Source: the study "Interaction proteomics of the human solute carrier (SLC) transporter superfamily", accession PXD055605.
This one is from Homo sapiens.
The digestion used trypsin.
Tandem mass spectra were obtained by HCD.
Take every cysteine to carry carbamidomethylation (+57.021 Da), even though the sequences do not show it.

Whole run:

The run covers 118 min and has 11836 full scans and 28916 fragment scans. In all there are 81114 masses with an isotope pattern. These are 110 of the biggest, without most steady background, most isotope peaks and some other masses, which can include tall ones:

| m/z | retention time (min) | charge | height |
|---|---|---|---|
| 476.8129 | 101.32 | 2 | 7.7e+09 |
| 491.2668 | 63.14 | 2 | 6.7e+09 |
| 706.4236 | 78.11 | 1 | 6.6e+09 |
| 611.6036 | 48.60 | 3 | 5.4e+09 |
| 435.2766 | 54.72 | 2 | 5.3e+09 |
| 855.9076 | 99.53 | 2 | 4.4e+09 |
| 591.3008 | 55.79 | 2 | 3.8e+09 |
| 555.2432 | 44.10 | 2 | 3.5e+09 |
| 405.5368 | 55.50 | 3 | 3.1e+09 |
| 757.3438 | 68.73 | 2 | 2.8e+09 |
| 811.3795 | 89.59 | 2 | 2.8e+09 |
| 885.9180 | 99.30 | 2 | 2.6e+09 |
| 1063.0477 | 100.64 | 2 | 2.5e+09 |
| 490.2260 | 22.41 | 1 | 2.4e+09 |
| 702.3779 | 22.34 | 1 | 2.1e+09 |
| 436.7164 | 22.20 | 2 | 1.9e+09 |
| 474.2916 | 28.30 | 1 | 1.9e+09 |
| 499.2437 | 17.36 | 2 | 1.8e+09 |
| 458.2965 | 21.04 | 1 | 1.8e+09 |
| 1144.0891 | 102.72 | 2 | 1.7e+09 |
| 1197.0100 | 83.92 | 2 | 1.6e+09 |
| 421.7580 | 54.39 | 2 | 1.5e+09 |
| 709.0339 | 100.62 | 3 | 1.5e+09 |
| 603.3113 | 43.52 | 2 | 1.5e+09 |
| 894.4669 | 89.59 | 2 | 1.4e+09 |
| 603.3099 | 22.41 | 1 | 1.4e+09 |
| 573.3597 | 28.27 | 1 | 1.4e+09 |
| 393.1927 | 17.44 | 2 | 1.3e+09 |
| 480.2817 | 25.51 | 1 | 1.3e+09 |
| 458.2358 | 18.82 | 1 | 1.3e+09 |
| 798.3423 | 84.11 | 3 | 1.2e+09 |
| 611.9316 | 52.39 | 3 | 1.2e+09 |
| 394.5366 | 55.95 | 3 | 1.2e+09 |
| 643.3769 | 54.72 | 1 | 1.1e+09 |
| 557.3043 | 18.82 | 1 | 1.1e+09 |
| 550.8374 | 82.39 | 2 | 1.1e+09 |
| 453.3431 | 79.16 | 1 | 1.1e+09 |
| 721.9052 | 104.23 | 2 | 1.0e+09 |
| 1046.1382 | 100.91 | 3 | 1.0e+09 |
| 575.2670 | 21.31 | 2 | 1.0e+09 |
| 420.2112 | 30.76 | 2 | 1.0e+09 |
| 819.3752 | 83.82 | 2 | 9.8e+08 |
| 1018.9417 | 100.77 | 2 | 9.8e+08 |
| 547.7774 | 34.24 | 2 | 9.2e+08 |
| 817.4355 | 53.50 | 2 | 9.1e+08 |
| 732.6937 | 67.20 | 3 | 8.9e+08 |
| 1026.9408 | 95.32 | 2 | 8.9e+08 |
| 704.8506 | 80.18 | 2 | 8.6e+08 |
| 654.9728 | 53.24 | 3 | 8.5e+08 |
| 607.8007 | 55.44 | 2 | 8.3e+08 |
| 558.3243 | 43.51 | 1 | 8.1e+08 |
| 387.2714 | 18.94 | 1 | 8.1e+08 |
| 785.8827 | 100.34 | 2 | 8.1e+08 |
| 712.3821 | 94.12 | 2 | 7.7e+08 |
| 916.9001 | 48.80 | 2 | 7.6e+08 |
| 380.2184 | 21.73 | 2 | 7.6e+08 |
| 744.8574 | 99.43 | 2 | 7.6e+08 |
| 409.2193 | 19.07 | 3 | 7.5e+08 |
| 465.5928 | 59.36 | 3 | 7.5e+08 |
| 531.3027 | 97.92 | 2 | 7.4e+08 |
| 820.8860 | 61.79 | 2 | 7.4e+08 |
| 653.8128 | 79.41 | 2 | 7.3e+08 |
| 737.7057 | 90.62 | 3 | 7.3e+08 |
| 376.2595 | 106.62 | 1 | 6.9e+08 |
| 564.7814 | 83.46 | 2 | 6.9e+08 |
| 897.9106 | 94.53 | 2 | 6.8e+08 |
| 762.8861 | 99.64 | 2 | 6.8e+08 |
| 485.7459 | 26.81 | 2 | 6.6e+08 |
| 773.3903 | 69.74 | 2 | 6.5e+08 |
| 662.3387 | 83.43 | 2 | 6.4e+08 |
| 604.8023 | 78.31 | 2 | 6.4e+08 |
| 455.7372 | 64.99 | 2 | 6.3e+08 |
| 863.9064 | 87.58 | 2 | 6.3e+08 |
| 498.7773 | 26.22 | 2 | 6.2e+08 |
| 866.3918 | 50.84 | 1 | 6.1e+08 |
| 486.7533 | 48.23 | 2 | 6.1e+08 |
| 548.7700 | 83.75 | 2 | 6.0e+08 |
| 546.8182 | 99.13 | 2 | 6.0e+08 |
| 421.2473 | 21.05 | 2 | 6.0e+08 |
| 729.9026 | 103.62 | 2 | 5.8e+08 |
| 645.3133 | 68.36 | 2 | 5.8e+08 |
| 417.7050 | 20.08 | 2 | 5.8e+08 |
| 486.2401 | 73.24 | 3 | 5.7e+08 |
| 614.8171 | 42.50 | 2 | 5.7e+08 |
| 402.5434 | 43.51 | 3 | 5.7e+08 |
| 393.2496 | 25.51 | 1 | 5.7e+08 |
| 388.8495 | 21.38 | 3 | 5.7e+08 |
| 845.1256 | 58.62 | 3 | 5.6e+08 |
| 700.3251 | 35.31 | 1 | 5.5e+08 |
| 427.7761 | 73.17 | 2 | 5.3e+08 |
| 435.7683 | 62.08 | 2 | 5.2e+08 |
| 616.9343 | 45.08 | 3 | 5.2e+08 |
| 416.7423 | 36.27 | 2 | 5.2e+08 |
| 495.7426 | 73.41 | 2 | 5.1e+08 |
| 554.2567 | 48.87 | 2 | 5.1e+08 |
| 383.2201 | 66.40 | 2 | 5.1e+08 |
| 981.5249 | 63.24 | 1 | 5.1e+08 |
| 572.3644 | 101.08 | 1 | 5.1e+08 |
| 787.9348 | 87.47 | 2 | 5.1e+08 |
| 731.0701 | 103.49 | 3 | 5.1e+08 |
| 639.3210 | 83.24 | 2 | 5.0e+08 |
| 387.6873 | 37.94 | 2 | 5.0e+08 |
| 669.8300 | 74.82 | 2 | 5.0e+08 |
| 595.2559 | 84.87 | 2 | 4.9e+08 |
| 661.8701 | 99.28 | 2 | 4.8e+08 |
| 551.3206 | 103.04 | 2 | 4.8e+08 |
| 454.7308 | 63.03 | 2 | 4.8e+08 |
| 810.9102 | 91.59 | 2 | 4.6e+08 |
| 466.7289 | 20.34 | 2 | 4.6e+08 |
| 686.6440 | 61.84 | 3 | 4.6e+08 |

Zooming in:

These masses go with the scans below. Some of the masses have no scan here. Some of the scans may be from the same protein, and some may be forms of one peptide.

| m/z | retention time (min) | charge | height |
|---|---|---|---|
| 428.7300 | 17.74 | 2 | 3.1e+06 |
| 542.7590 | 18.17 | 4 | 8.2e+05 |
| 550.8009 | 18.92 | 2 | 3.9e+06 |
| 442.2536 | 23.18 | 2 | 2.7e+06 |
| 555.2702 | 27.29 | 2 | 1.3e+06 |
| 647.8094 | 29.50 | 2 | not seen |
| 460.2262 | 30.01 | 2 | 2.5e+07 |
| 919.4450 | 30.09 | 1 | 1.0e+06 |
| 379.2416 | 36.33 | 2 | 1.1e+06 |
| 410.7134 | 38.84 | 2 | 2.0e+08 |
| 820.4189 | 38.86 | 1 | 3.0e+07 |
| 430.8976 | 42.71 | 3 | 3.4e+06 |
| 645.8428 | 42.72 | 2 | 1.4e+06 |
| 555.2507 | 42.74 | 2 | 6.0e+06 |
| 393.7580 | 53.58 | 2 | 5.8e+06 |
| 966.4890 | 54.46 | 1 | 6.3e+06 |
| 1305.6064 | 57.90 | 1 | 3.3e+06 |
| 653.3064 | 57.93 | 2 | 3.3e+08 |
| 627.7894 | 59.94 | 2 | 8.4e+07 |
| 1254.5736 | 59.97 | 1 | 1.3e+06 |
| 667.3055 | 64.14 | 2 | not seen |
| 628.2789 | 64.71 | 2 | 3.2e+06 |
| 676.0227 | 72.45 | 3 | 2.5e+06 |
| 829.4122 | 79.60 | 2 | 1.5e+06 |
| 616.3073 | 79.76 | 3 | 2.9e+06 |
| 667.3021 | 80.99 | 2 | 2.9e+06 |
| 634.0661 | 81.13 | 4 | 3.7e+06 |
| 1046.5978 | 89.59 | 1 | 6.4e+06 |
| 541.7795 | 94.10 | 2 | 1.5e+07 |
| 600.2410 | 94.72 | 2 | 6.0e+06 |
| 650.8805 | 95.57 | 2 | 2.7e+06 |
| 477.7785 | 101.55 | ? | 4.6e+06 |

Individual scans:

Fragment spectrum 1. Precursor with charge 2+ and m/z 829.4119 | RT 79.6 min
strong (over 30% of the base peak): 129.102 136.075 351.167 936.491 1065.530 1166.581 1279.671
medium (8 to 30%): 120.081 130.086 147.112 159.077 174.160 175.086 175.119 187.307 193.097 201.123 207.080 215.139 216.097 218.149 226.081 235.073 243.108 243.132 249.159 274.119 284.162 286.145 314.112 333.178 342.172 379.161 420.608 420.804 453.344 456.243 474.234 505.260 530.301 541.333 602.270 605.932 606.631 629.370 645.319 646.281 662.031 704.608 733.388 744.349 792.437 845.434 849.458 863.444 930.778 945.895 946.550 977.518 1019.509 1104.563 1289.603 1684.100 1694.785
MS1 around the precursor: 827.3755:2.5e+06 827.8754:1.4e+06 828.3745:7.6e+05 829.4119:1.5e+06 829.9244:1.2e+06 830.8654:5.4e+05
Top candidate: TGGYLTESGYVNLQR, 99%
Protein: 5'-3' exoribonuclease 2 (XRN2, Q9H0D6)
Ion assignments:
* 136.075 = imm. Y
* 159.077 = b(2)
* 175.119 = y(1)
* 215.139 = int(LT)
* 216.097 = b(3)
* 351.167 = a(4)
* 379.161 = b(4)
* 474.234 = b(5)-H2O
* 530.301 = y(4)
* 629.370 = y(5)
* 792.437 = y(6)
* 849.458 = y(7)
* 936.491 = y(8)
* 1065.530 = y(9)
* 1166.581 = y(10)
* 1279.671 = y(11)

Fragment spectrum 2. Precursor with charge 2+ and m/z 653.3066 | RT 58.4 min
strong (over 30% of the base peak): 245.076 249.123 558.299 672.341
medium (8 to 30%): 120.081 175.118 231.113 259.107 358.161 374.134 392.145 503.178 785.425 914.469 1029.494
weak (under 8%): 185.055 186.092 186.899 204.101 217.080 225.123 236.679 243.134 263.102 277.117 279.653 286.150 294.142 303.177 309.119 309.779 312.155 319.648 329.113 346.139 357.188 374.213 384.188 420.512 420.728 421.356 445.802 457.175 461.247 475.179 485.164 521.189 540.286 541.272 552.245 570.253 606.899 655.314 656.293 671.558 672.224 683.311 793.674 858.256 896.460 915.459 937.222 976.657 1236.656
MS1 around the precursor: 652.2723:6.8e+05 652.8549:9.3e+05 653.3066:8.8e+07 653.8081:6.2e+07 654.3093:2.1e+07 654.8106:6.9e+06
Top candidate: EFDELNPSAQR, 99%
Protein: Sarcoplasmic/endoplasmic reticulum calcium ATPase 2 (ATP2A2, P16615)
Ion assignments:
* 120.081 = imm. F
* 175.118 = y(1)
* 217.080 = int(DE-CO)
* 225.123 = int(EL-H2O)
* 243.134 = int(EL)
* 245.076 = int(DE)
* 249.123 = a(2)
* 259.107 = b(2)-H2O
* 263.102 = int(FD)
* 277.117 = b(2)
* 279.653 = y(5)++
* 286.150 = y(2)-NH3
* 303.177 = y(2)
* 357.188 = y(3)-NH3
* 358.161 = int(DEL)
* 374.134 = b(3)-H2O
* 374.213 = y(3)
* 384.188 = int(PSAQ)
* 392.145 = b(3)
* 461.247 = y(4)
* 503.178 = b(4)-H2O
* 521.189 = b(4)
* 540.286 = y(5)-H2O
* 541.272 = y(5)-NH3
* 558.299 = y(5)
* 655.314 = y(6)-NH3
* 672.341 = y(6)
* 785.425 = y(7)
* 896.460 = y(8)-H2O
* 914.469 = y(8)
* 1029.494 = y(9)

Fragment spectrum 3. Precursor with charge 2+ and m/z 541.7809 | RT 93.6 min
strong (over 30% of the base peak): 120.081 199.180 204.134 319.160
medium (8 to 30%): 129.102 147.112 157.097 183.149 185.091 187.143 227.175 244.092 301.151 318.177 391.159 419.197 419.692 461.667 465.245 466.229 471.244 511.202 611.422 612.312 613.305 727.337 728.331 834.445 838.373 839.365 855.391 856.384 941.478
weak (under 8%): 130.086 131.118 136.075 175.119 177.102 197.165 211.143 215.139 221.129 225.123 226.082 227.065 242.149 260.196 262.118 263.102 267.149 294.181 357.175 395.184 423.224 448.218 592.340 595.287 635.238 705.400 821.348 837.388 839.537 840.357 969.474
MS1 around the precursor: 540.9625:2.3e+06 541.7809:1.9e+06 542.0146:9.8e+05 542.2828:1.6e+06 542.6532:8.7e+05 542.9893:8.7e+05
Top candidate: LLQ[+0.9840]DFFNGK, 90%
Protein: Heat shock cognate 71 kDa protein (HSPA8, P11142) (or a close relative)
Ion assignments:
* 120.081 = imm. F
* 129.102 = y(1)-H2O
* 130.086 = y(1)-NH3
* 147.112 = y(1)
* 199.180 = a(2)
* 204.134 = y(2)
* 227.175 = b(2)
* 262.118 = int(FN)
* 263.102 = int(DF)
* 301.151 = y(3)-NH3
* 318.177 = y(3)
* 419.692 = y(7)-H2O++
* 448.218 = y(4)-NH3
* 465.245 = y(4)
* 471.244 = b(4)
* 595.287 = y(5)-NH3
* 612.312 = y(5)
* 727.337 = y(6)
* 838.373 = y(7)-H2O
* 856.384 = y(7)
* 969.474 = y(8)

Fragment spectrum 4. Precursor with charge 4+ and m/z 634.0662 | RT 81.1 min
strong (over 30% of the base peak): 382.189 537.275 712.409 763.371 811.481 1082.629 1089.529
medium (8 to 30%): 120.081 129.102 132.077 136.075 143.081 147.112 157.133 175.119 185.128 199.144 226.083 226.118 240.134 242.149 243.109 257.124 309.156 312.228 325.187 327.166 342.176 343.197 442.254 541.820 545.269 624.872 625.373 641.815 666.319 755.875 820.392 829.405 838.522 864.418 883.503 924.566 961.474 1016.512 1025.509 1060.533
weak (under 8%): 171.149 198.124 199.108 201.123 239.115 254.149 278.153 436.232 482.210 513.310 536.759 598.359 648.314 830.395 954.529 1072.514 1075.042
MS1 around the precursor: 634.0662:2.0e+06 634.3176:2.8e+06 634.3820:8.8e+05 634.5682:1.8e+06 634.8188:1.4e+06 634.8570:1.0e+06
Top candidate: AANQVEETLHTHLPQTPETNFR, 99%
Protein: Zinc finger MYM-type protein 4 (ZMYM4, Q5VZL5)
Ion assignments:
* 120.081 = imm. F
* 143.081 = b(2)
* 175.119 = y(1)
* 239.115 = b(3)-H2O
* 257.124 = b(3)
* 309.156 = int(PQT-H2O)
* 327.166 = int(PQT)
* 342.176 = int(NQV)
* 382.189 = y(6)++
* 436.232 = y(3)
* 536.759 = y(9)-NH3++
* 537.275 = y(4)
* 545.269 = y(9)++
* 648.314 = y(5)-H2O
* 666.319 = y(5)
* 763.371 = y(6)
* 864.418 = y(7)
* 1025.509 = y(17)++
* 1075.042 = y(18)++
* 1089.529 = y(9)

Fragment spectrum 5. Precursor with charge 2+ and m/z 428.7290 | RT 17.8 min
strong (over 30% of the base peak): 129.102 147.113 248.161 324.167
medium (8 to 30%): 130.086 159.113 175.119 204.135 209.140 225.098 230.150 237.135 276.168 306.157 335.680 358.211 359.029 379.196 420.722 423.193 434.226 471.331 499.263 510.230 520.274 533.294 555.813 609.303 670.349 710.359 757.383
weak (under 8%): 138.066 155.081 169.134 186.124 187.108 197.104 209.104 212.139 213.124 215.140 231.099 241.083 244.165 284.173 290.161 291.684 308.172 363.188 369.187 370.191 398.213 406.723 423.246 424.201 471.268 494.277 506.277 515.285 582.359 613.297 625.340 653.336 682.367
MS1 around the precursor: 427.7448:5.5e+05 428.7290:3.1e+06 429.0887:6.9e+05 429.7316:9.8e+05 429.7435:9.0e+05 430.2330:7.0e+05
Top candidate: VSHVADTK, 99%
Protein: Melanoma-associated antigen D2 (MAGED2, Q9UNF1)
Ion assignments:
* 129.102 = y(1)-H2O
* 130.086 = y(1)-NH3
* 147.113 = y(1)
* 159.113 = a(2)
* 187.108 = b(2)
* 197.104 = int(SH-CO)
* 209.104 = y(4)-NH3++
* 209.140 = int(HV-CO)
* 225.098 = int(SH)
* 230.150 = y(2)-H2O
* 237.135 = int(HV)
* 248.161 = y(2)
* 306.157 = b(3)-H2O
* 308.172 = int(HVA)
* 324.167 = b(3)
* 335.680 = y(6)++
* 363.188 = y(3)
* 370.191 = y(7)-H2O++
* 379.196 = y(7)++
* 434.226 = y(4)
* 494.277 = b(5)
* 515.285 = y(5)-H2O
* 533.294 = y(5)
* 609.303 = b(6)
* 670.349 = y(6)
* 757.383 = y(7)

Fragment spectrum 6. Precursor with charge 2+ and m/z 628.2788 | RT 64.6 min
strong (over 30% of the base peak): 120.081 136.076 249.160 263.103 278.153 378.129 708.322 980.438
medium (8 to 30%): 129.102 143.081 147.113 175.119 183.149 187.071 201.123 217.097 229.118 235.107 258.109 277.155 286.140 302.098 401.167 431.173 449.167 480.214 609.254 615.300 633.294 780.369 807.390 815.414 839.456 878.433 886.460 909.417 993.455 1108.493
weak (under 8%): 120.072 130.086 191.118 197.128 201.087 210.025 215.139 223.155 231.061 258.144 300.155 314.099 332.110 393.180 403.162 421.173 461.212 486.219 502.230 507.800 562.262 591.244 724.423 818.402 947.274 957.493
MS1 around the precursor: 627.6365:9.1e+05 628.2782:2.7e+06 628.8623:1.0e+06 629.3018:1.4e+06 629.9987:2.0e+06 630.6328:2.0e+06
Top candidate: FDDAVVQ[+0.9840]SDMK, 99%
Protein: Heat shock cognate 71 kDa protein (HSPA8, P11142)
Ion assignments:
* 120.081 = imm. F
* 129.102 = y(1)-H2O
* 130.086 = y(1)-NH3
* 147.113 = y(1)
* 187.071 = int(DA)
* 201.123 = int(VQ[+0.9840]-CO)
* 229.118 = int(VQ[+0.9840])
* 231.061 = int(DD)
* 235.107 = a(2)
* 263.103 = b(2)
* 278.153 = y(2)
* 286.140 = int(DAV)
* 302.098 = int(DDA)
* 314.099 = int(Q[+0.9840]SD-H2O)
* 332.110 = int(Q[+0.9840]SD)
* 378.129 = b(3)
* 393.180 = y(3)
* 401.167 = int(DDAV)
* 421.173 = a(4)
* 449.167 = b(4)
* 480.214 = y(4)
* 591.244 = y(5)-H2O
* 609.254 = y(5)
* 708.322 = y(6)
* 807.390 = y(7)
* 878.433 = y(8)
* 993.455 = y(9)

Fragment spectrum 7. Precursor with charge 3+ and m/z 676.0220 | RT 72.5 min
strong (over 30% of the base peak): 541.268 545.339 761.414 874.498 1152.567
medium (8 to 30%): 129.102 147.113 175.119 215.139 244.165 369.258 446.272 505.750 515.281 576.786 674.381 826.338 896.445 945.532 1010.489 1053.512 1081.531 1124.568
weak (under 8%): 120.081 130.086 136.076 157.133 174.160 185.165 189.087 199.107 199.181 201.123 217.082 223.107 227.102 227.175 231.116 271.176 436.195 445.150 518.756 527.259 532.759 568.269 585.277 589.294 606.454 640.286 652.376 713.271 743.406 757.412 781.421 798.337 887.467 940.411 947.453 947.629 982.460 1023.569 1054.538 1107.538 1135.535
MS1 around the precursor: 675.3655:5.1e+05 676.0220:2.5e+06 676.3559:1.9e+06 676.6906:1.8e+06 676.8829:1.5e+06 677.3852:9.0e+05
Top candidate: LVRPGEEDNAAISEVGTIR, 99%
Protein: Bone morphogenetic protein receptor type-2 (BMPR2, Q13873)
Ion assignments:
* 175.119 = y(1)
* 185.165 = a(2)
* 189.087 = int(SE-CO)
* 201.123 = int(IS)
* 215.139 = int(TI)
* 217.082 = int(SE)
* 271.176 = y(2)-NH3
* 369.258 = b(3)
* 446.272 = y(4)
* 505.750 = b(9)++
* 532.759 = b(10)-NH3++
* 541.268 = b(10)++
* 545.339 = y(5)
* 568.269 = b(11)-NH3++
* 576.786 = b(11)++
* 652.376 = b(6)
* 674.381 = y(6)
* 743.406 = y(7)-H2O
* 761.414 = y(7)
* 781.421 = b(7)
* 874.498 = y(8)
* 896.445 = b(8)
* 945.532 = y(9)
* 1010.489 = b(9)
* 1081.531 = b(10)
* 1124.568 = a(11)
* 1135.535 = b(11)-NH3
* 1152.567 = b(11)

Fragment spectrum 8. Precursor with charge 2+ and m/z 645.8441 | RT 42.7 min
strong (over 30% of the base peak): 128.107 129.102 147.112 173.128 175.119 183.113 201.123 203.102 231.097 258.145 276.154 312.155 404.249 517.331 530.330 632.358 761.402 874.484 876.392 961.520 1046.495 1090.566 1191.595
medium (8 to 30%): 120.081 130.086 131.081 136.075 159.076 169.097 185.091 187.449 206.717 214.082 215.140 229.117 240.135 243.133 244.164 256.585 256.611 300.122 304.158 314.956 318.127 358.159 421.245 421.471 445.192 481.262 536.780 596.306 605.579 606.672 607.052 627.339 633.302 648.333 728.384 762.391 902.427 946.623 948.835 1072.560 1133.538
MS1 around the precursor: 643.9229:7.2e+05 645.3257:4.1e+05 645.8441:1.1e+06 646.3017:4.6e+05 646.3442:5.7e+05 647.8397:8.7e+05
Top candidate: VTESIEDIKEK, 99%
Protein: Zinc finger MYM-type protein 4 (ZMYM4, Q5VZL5)
Ion assignments:
* 129.102 = y(1)-H2O
* 130.086 = y(1)-NH3
* 147.112 = y(1)
* 173.128 = a(2)
* 183.113 = b(2)-H2O
* 201.123 = b(2)
* 203.102 = int(TE-CO)
* 215.140 = int(IE-CO)
* 229.117 = int(DI)
* 231.097 = int(TE)
* 243.133 = int(IE)
* 258.145 = y(2)-H2O
* 276.154 = y(2)
* 312.155 = b(3)-H2O
* 318.127 = int(TES)
* 358.159 = int(IED)
* 404.249 = y(3)
* 445.192 = int(SIED)
* 481.262 = y(8)++
* 517.331 = y(4)
* 536.780 = y(9)-H2O++
* 596.306 = y(10)++
* 632.358 = y(5)
* 761.402 = y(6)
* 874.484 = y(7)
* 961.520 = y(8)
* 1090.566 = y(9)
* 1191.595 = y(10)

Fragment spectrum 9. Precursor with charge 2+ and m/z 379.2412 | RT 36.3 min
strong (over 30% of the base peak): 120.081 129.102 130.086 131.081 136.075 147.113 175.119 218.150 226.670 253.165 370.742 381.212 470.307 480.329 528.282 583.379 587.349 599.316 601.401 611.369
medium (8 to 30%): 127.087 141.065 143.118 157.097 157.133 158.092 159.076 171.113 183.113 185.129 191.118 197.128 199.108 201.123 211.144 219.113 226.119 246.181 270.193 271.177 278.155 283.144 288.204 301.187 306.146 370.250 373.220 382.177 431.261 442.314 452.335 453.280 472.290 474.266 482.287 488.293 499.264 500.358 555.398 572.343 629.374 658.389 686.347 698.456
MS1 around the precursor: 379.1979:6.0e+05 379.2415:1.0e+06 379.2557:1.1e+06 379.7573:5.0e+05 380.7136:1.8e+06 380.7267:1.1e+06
Top candidate: not identified

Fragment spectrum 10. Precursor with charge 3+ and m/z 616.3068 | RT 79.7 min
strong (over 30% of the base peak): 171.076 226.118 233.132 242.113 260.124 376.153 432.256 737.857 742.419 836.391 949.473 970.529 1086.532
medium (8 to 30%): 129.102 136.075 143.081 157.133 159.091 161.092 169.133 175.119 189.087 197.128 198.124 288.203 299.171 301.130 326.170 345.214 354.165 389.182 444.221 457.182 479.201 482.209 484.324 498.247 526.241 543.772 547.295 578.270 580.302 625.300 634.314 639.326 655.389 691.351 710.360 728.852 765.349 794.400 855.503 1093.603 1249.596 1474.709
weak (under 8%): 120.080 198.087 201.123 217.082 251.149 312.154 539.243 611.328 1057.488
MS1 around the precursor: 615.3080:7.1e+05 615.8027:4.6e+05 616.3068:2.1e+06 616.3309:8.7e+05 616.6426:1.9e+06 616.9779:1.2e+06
Top candidate: TSAIPQYHLAMSDGSIR, 99%
Protein: Zinc finger MYM-type protein 4 (ZMYM4, Q5VZL5)
Ion assignments:
* 136.075 = imm. Y
* 161.092 = a(2)
* 171.076 = b(2)-H2O
* 175.119 = y(1)
* 189.087 = b(2)
* 198.124 = int(PQ-CO)
* 201.123 = int(SI)
* 226.118 = int(PQ)
* 242.113 = b(3)-H2O
* 251.149 = int(HL)
* 260.124 = b(3)
* 288.203 = y(2)
* 301.130 = int(YH)
* 389.182 = int(PQY)
* 432.256 = y(4)
* 526.241 = int(PQYH)
* 543.772 = y(10)++
* 580.302 = b(6)-H2O
* 625.300 = y(11)++
* 634.314 = y(6)
* 639.326 = int(PQYHL)
* 710.360 = int(PQYHLA)
* 728.852 = y(13)-H2O++
* 737.857 = y(13)++
* 765.349 = y(7)
* 794.400 = y(14)++
* 836.391 = y(8)
* 949.473 = y(9)
* 1086.532 = y(10)
* 1249.596 = y(11)
* 1474.709 = y(13)
Apparently also in the isolation window: M[+15.9949]IDLSGNPVLR, charge 2, m/z 615.83; its peaks: b(3) 376.153, y(4) 484.324, y(6) 655.389, y(7) 742.419, y(8) 855.503, y(9) 970.529

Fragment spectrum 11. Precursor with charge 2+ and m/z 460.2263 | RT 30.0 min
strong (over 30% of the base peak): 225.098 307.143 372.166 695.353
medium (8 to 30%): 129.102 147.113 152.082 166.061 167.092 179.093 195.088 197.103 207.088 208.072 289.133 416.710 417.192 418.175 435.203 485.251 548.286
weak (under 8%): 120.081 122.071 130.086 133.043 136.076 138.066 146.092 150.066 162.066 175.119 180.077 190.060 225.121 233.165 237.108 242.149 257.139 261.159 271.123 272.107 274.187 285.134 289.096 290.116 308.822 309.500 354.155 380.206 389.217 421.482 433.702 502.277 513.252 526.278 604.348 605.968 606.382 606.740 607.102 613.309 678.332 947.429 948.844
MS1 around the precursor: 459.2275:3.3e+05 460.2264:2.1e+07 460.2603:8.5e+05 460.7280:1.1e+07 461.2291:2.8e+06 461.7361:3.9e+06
Top candidate: SHFLQCK, 99%
Protein: Sarcoplasmic/endoplasmic reticulum calcium ATPase 2 (ATP2A2, P16615)
Ion assignments:
* 120.081 = imm. F
* 129.102 = y(1)-H2O
* 130.086 = y(1)-NH3
* 133.043 = imm. C(cam)
* 147.113 = y(1)
* 197.103 = a(2)
* 207.088 = b(2)-H2O
* 225.098 = b(2)
* 233.165 = int(FL-CO)
* 242.149 = int(LQ)
* 257.139 = int(HF-CO)
* 261.159 = int(FL)
* 285.134 = int(HF)
* 289.096 = int(QC)
* 289.133 = y(2)-H2O
* 290.116 = y(2)-NH3
* 307.143 = y(2)
* 354.155 = b(3)-H2O
* 372.166 = b(3)
* 389.217 = int(FLQ)
* 416.710 = y(6)++
* 417.192 = y(3)-H2O
* 418.175 = y(3)-NH3
* 435.203 = y(3)
* 485.251 = b(4)
* 526.278 = int(HFLQ)
* 548.286 = y(4)
* 613.309 = b(5)
* 678.332 = y(5)-NH3
* 695.353 = y(5)

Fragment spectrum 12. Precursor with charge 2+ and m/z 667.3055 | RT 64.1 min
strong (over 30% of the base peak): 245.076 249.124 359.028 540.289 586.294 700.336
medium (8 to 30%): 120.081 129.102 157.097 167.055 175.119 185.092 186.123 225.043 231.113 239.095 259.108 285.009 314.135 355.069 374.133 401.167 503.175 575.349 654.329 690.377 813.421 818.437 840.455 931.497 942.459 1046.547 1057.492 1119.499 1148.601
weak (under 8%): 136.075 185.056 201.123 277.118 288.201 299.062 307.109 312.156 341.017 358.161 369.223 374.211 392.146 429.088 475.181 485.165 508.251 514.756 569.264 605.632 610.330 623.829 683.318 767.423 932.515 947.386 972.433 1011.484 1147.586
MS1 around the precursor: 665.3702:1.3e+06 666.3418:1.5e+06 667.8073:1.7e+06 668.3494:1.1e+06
Against scan 2, this peptide measures about 28.00 Da heavier. Shared peaks include that scan's b(2), b(3), y(1) and y(3). Moved by the same mass: that scan's y(5) to 586.294, y(6) to 700.336, y(7) to 813.421, y(8) to 942.459, y(9) to 1057.492.
Top candidate: EFDELNPS[+27.9949]AQR, 85%
Protein: Sarcoplasmic/endoplasmic reticulum calcium ATPase 2 (ATP2A2, P16615)
Ion assignments:
* 120.081 = imm. F
* 175.119 = y(1)
* 249.124 = a(2)
* 259.108 = b(2)-H2O
* 277.118 = b(2)
* 358.161 = int(DEL)
* 374.133 = b(3)-H2O
* 374.211 = y(3)
* 392.146 = b(3)
* 503.175 = b(4)-H2O
* 569.264 = y(5)-NH3
* 586.294 = y(5)
* 700.336 = y(6)
* 813.421 = y(7)
* 942.459 = y(8)
* 1057.492 = y(9)

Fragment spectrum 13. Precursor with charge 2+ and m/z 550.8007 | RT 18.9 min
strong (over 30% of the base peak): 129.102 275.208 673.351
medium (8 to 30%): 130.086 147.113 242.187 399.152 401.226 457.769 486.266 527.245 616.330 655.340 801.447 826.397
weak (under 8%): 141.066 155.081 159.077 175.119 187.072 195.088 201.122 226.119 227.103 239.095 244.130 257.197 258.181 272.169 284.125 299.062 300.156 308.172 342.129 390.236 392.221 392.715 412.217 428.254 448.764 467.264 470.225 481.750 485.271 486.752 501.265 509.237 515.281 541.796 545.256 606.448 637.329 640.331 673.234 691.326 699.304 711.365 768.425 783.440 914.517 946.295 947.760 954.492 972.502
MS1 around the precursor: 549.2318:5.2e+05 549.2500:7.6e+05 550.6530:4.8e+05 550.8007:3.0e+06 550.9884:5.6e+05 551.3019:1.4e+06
Top candidate: ADIKGPEDKK, 99%
Protein: ATP synthase F(1) complex subunit gamma, mitochondrial (ATP5F1C, P36542)
Ion assignments:
* 129.102 = y(1)-H2O
* 130.086 = y(1)-NH3
* 147.113 = y(1)
* 155.081 = int(GP)
* 159.077 = a(2)
* 187.072 = b(2)
* 227.103 = int(PE)
* 242.187 = int(IK)
* 244.130 = int(DK)
* 257.197 = y(2)-H2O
* 258.181 = y(2)-NH3
* 275.208 = y(2)
* 284.125 = int(GPE)
* 300.156 = b(3)
* 342.129 = int(PED)
* 390.236 = y(3)
* 392.221 = y(7)-H2O++
* 392.715 = y(7)-NH3++
* 399.152 = int(GPED)
* 401.226 = y(7)++
* 412.217 = int(KGPE)
* 428.254 = b(4)
* 448.764 = y(8)-H2O++
* 457.769 = y(8)++
* 467.264 = b(5)-H2O
* 470.225 = int(PEDK)
* 485.271 = b(5)
* 501.265 = y(4)-H2O
* 515.281 = y(9)++
* 541.796 = precursor-H2O++
* 616.330 = y(5)
* 655.340 = y(6)-H2O
* 673.351 = y(6)
* 711.365 = b(7)
* 783.440 = y(7)-H2O
* 801.447 = y(7)
* 826.397 = b(8)
* 954.492 = b(9)

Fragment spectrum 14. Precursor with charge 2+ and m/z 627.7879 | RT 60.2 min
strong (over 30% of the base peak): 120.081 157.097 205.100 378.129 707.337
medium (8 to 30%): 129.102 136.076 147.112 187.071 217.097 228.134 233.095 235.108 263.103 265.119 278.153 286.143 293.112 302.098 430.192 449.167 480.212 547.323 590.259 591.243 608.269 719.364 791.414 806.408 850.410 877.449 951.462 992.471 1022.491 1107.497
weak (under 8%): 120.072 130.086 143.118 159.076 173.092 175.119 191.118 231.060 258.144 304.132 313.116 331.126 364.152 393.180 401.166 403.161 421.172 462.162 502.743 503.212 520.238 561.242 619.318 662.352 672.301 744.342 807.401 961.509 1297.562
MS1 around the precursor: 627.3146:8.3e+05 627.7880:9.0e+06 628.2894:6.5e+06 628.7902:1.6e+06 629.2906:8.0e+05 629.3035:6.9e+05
Relative to scan 6, the neutral mass is about 0.98 Da lighter. The peaks in common include scan 6's b(2), b(3), b(4), y(1), y(2), y(3) and y(4). Shifted by that mass: that scan's y(5) to 608.269, y(6) to 707.337, y(7) to 806.408, y(8) to 877.449, y(9) to 992.471.
Top candidate: FDDAVVQSDMK, 99%
Protein: Heat shock cognate 71 kDa protein (HSPA8, P11142)
Ion assignments:
* 120.081 = imm. F
* 129.102 = y(1)-H2O
* 130.086 = y(1)-NH3
* 147.112 = y(1)
* 159.076 = int(DA-CO)
* 187.071 = int(DA)
* 228.134 = int(VQ)
* 231.060 = int(DD)
* 235.108 = a(2)
* 263.103 = b(2)
* 278.153 = y(2)
* 302.098 = int(DDA)
* 313.116 = int(QSD-H2O)
* 331.126 = int(QSD)
* 378.129 = b(3)
* 393.180 = y(3)
* 401.166 = int(DDAV)
* 421.172 = a(4)
* 430.192 = int(VQSD)
* 449.167 = b(4)
* 462.162 = int(QSDM)
* 480.212 = y(4)
* 590.259 = y(5)-H2O
* 591.243 = y(5)-NH3
* 608.269 = y(5)
* 707.337 = y(6)
* 806.408 = y(7)
* 877.449 = y(8)
* 992.471 = y(9)
* 1107.497 = y(10)

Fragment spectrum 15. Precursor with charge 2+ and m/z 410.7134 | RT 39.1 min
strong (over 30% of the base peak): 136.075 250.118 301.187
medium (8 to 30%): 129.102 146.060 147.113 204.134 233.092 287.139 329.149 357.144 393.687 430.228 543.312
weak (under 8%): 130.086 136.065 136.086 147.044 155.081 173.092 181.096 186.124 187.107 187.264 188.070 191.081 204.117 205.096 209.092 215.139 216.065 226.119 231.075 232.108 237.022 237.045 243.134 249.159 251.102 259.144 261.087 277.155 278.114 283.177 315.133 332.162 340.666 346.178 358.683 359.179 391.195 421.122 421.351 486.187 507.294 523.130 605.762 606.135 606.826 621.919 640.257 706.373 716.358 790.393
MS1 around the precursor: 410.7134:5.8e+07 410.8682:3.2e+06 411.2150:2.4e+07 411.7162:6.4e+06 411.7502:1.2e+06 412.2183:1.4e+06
Top candidate: NYLEPGK, 99%
Protein: Sarcoplasmic/endoplasmic reticulum calcium ATPase 2 (ATP2A2, P16615)
Ion assignments:
* 129.102 = y(1)-H2O
* 130.086 = y(1)-NH3
* 136.075 = imm. Y
* 147.113 = y(1)
* 155.081 = int(PG)
* 186.124 = y(2)-H2O
* 187.107 = y(2)-NH3
* 204.134 = y(2)
* 215.139 = int(LE-CO)
* 243.134 = int(LE)
* 249.159 = int(YL-CO)
* 250.118 = a(2)
* 261.087 = b(2)-NH3
* 277.155 = int(YL)
* 278.114 = b(2)
* 283.177 = y(3)-H2O
* 301.187 = y(3)
* 391.195 = b(3)
* 430.228 = y(4)
* 543.312 = y(5)
* 706.373 = y(6)

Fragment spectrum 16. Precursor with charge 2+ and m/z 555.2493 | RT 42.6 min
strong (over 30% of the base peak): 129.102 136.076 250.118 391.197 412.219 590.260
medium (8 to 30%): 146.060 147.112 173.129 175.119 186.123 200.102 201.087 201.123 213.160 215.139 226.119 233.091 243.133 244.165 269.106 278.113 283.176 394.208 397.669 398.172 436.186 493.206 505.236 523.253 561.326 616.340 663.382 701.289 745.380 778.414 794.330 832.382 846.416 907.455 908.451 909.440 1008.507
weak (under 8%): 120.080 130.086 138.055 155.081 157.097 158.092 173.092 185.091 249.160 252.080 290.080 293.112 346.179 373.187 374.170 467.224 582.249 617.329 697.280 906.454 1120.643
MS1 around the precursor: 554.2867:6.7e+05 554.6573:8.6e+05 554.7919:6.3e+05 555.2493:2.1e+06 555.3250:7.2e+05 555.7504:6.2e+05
Relative to scan 15, the neutral mass is about 289.07 Da heavier. Recurring here: scan 15's b(2) and b(3). Shifted by that mass: scan 15's y(1) to 436.186 (y(3) here), y(2) to 493.206 (y(4) here), y(3) to 590.260 (y(5) here), y(5) to 832.382 (y(7) here).
Top candidate: NYLEPGKEC, 99%
Protein: Sarcoplasmic/endoplasmic reticulum calcium ATPase 2 (ATP2A2, P16615)
Ion assignments:
* 136.076 = imm. Y
* 250.118 = a(2)
* 278.113 = b(2)
* 283.176 = int(PGK)
* 290.080 = y(2)-H2O
* 373.187 = b(3)-H2O
* 374.170 = b(3)-NH3
* 391.197 = b(3)
* 412.219 = int(EPGK)
* 436.186 = y(3)
* 493.206 = y(4)
* 590.260 = y(5)
* 701.289 = y(6)-H2O
* 832.382 = y(7)

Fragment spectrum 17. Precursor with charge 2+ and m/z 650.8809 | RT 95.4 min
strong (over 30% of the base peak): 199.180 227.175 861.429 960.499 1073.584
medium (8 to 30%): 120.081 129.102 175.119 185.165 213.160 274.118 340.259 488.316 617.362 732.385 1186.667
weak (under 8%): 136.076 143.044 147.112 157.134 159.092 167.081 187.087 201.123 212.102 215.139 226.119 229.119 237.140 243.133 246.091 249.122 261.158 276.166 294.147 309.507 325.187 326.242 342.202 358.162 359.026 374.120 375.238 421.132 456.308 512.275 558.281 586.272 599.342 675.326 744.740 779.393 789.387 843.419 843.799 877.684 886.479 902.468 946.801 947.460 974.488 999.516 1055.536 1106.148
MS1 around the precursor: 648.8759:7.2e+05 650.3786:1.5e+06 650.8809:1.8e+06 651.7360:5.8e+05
Top candidate: KVLFELKHMR, 45%
Protein: Atrial natriuretic peptide receptor 1 (NPR1, P16066), if the peptide is right
Ion assignments:
* 120.081 = imm. F
* 175.119 = y(1)
* 488.316 = b(4)
* 599.342 = b(5)-H2O
* 617.362 = b(5)
* 960.499 = y(7)
* 1073.584 = y(8)

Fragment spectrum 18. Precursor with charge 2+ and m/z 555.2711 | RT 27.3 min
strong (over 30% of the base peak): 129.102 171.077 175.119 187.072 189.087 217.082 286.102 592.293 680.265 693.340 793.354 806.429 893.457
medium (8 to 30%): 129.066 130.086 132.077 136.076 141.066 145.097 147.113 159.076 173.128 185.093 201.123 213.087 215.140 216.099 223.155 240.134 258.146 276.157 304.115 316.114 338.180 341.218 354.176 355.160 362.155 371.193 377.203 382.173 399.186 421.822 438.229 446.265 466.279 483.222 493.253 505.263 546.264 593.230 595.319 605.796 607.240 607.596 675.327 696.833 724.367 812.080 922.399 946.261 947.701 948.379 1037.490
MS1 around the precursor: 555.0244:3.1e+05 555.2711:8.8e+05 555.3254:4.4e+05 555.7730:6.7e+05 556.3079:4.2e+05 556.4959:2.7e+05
Top candidate: TDSLTSGATEK, 99%
Protein: High affinity cGMP-specific 3',5'-cyclic phosphodiesterase 9A (PDE9A, O76083)
Ion assignments:
* 129.066 = int(GA)
* 129.102 = y(1)-H2O
* 130.086 = y(1)-NH3
* 147.113 = y(1)
* 173.128 = int(SL-CO)
* 189.087 = a(2)
* 201.123 = int(SL)
* 215.140 = int(LT)
* 216.099 = int(SGA)
* 217.082 = b(2)
* 258.146 = y(2)-H2O
* 276.157 = y(2)
* 286.102 = b(3)-H2O
* 304.115 = b(3)
* 377.203 = y(3)
* 399.186 = b(4)-H2O
* 438.229 = y(9)-H2O++
* 505.263 = y(5)
* 546.264 = precursor-H2O++
* 592.293 = y(6)
* 675.327 = y(7)-H2O
* 693.340 = y(7)
* 806.429 = y(8)
* 893.457 = y(9)

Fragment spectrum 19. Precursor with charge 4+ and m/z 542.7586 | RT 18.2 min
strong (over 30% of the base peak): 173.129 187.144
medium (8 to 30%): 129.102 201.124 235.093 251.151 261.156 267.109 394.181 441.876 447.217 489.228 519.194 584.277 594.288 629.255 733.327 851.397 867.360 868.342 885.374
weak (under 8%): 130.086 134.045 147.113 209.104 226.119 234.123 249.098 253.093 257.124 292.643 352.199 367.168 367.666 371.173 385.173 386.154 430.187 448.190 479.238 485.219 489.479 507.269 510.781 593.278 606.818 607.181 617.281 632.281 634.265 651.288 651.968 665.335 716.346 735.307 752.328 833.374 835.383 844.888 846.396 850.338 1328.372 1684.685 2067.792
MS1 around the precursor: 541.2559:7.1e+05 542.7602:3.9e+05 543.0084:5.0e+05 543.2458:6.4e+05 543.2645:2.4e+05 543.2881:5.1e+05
Top candidate: TIHEHDLHAAAHNHHGENK, 99%
Protein: Zinc transporter ZIP10 (SLC39A10, Q9ULF5)
Ion assignments:
* 129.102 = y(1)-H2O
* 130.086 = y(1)-NH3
* 147.113 = y(1)
* 187.144 = a(2)
* 261.156 = y(2)
* 292.643 = y(5)++
* 352.199 = b(3)
* 367.168 = b(6)++
* 394.181 = int(AAHN)
* 430.187 = y(4)-NH3
* 447.217 = y(4)
* 479.238 = y(13)+++
* 489.228 = y(17)++++
* 489.479 = y(17)++++ iso1
* 519.194 = int(HEHD)
* 584.277 = y(5)
* 593.278 = y(11)++
* 651.968 = y(17)+++
* 733.327 = b(6)
* 835.383 = y(7)

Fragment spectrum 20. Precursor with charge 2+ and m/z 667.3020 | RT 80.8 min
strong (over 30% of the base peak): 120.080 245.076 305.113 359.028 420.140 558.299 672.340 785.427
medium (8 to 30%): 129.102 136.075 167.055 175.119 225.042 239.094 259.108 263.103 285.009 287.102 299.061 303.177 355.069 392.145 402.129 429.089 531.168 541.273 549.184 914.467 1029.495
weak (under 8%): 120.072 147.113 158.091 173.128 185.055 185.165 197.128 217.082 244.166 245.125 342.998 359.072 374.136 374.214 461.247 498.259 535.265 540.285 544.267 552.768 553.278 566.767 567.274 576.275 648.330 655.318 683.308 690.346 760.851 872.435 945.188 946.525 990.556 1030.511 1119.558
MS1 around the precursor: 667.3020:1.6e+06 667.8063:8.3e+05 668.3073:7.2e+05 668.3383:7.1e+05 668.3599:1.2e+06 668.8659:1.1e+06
Against scan 2, the neutral mass is about 27.99 Da heavier. Shared peaks include scan 2's y(2), y(3), y(4), y(5), y(6), y(7), y(8) and y(9). Moved by the same mass: scan 2's b(2) to 305.113, b(3) to 420.140, b(4) to 549.184.
Top candidate: [+27.9949]-EFDELNPSAQR, 75%
Protein: Sarcoplasmic/endoplasmic reticulum calcium ATPase 2 (ATP2A2, P16615), if the peptide is right
Ion assignments:
* 120.080 = imm. F
* 158.091 = y(1)-NH3
* 175.119 = y(1)
* 217.082 = int(DE-CO)
* 245.076 = int(DE)
* 263.103 = int(FD)
* 287.102 = b(2)-H2O
* 303.177 = y(2)
* 305.113 = b(2)
* 374.214 = y(3)
* 392.145 = a(3)
* 402.129 = b(3)-H2O
* 420.140 = b(3)
* 461.247 = y(4)
* 531.168 = b(4)-H2O
* 540.285 = y(5)-H2O
* 541.273 = y(5)-NH3
* 549.184 = b(4)
* 558.299 = y(5)
* 655.318 = y(6)-NH3
* 672.340 = y(6)
* 785.427 = y(7)
* 914.467 = y(8)
* 1029.495 = y(9)

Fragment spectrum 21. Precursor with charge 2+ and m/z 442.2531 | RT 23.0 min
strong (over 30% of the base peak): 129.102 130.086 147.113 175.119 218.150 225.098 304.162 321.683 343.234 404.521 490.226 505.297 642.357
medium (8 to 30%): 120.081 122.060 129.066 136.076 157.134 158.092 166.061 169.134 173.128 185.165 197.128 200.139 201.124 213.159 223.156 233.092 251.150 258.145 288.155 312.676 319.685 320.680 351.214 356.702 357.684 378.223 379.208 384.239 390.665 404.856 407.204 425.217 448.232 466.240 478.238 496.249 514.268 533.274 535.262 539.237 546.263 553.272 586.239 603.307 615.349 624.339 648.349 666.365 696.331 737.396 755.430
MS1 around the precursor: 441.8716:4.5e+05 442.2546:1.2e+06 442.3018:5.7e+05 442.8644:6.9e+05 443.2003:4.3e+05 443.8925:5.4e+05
Top candidate: GAIHSSIAK, 99%
Protein: ATP synthase F(1) complex subunit gamma, mitochondrial (ATP5F1C, P36542)
Ion assignments:
* 129.066 = b(2)
* 129.102 = y(1)-H2O
* 130.086 = y(1)-NH3
* 147.113 = y(1)
* 200.139 = y(2)-H2O
* 201.124 = y(2)-NH3
* 218.150 = y(2)
* 223.156 = int(IH-CO)
* 225.098 = int(HS)
* 251.150 = int(IH)
* 288.155 = int(SSI)
* 312.676 = y(6)-H2O++
* 321.683 = y(6)++
* 351.214 = a(4)
* 378.223 = y(7)++
* 379.208 = b(4)
* 425.217 = int(IHSS)
* 448.232 = b(5)-H2O
* 466.240 = b(5)
* 505.297 = y(5)
* 535.262 = b(6)-H2O
* 553.272 = b(6)
* 642.357 = y(6)
* 648.349 = b(7)-H2O
* 737.396 = b(8)

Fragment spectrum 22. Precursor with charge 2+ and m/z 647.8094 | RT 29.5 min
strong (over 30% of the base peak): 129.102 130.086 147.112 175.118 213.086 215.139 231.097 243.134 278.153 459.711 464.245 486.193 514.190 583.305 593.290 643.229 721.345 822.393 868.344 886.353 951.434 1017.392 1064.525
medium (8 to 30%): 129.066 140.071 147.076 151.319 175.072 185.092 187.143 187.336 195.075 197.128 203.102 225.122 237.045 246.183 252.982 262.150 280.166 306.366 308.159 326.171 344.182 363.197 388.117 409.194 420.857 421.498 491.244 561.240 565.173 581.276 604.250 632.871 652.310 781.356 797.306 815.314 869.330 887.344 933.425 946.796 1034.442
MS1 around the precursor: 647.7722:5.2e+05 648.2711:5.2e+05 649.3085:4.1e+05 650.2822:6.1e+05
Top candidate: ETLETQETTSR, 99%
Protein: Sphingosine 1-phosphate receptor 2 (S1PR2, O95136)
Ion assignments:
* 175.118 = y(1)
* 203.102 = a(2)
* 213.086 = b(2)-H2O
* 231.097 = b(2)
* 262.150 = y(2)
* 326.171 = b(3)-H2O
* 344.182 = b(3)
* 363.197 = y(3)
* 464.245 = y(4)
* 593.290 = y(5)
* 721.345 = y(6)
* 822.393 = y(7)
* 933.425 = y(8)-H2O
* 951.434 = y(8)
* 1064.525 = y(9)
Apparently also in the isolation window: SSSDHEATAMMK, charge 2, m/z 647.77; its peaks: y(1) 147.112, b(2) 175.072, y(2) 278.153, y(3) 409.194, b(5) 514.190, y(5) 581.276, b(6) 643.229, y(6) 652.310, y(7) 781.356, b(8) 815.314, b(9) 886.353, b(10) 1017.392

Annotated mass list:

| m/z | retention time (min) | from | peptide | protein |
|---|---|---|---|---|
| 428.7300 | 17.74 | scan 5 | VSHVADTK | MAGED2 |
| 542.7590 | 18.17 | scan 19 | TIHEHDLHAAAHNHHGENK | SLC39A10 |
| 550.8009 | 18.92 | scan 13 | ADIKGPEDKK | ATP5F1C |
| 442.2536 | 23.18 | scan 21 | GAIHSSIAK | ATP5F1C |
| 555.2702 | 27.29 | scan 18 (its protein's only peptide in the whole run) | TDSLTSGATEK | PDE9A (rests on one peptide) |
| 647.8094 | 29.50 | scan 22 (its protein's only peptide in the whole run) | ETLETQETTSR | S1PR2 (rests on one peptide) |
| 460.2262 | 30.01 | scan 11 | SHFLQCK | ATP2A2 |
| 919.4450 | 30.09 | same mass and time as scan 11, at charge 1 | SHFLQCK | ATP2A2 |
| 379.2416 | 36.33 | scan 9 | unknown | - |
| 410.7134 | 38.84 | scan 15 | NYLEPGK | ATP2A2 |
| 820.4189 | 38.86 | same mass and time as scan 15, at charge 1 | NYLEPGK | ATP2A2 |
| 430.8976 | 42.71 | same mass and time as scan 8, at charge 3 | VTESIEDIKEK | ZMYM4 |
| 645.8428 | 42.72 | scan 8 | VTESIEDIKEK | ZMYM4 |
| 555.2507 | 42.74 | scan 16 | NYLEPGKEC | ATP2A2 |
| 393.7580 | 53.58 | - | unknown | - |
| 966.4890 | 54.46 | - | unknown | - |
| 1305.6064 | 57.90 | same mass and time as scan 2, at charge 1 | EFDELNPSAQR | ATP2A2 |
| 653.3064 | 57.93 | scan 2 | EFDELNPSAQR | ATP2A2 |
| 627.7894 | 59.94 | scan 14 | FDDAVVQSDMK | HSPA8 |
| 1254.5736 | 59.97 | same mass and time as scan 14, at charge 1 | FDDAVVQSDMK | HSPA8 |
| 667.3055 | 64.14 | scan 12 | EFDELNPS[+27.9949]AQR | ATP2A2 |
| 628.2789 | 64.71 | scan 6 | FDDAVVQ[+0.9840]SDMK | HSPA8 |
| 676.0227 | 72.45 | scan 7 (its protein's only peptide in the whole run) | LVRPGEEDNAAISEVGTIR | BMPR2 (rests on one peptide) |
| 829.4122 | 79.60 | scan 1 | TGGYLTESGYVNLQR | XRN2 |
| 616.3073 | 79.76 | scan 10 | TSAIPQYHLAMSDGSIR | ZMYM4 |
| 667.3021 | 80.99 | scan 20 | [+27.9949]-EFDELNPSAQR (uncertain) | ATP2A2, if the peptide is right |
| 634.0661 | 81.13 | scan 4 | AANQVEETLHTHLPQTPETNFR | ZMYM4 |
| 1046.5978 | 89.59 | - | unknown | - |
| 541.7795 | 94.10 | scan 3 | LLQ[+0.9840]DFFNGK | HSPA8 (or a close relative) |
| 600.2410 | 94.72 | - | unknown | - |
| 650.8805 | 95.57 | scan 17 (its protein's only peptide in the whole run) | KVLFELKHMR (only a guess) | NPR1, if the peptide is right (rests on one peptide) |
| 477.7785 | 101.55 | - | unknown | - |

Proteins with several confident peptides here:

- Scans 2, 11, 12, 15 and 16: 4 peptides of Sarcoplasmic/endoplasmic reticulum calcium ATPase 2 (ATP2A2, P16615). These scans cover residues 656-666, 870-876 and 989-997 of its 1042 residues. Scan 20 may belong here too.
- Scans 3, 6 and 14: 2 peptides of Heat shock cognate 71 kDa protein (HSPA8, P11142). These scans cover residues 78-88 and 349-357 of its 646 residues. 1 of the peptides could also come from a close relative.
- Scans 4, 8 and 10: 3 peptides of Zinc finger MYM-type protein 4 (ZMYM4, Q5VZL5). These scans cover residues 202-223, 584-600 and 1027-1037 of its 1548 residues.
- Scans 13 and 21: 2 peptides of ATP synthase F(1) complex subunit gamma, mitochondrial (ATP5F1C, P36542). These scans cover residues 80-89 and 104-112 of its 298 residues.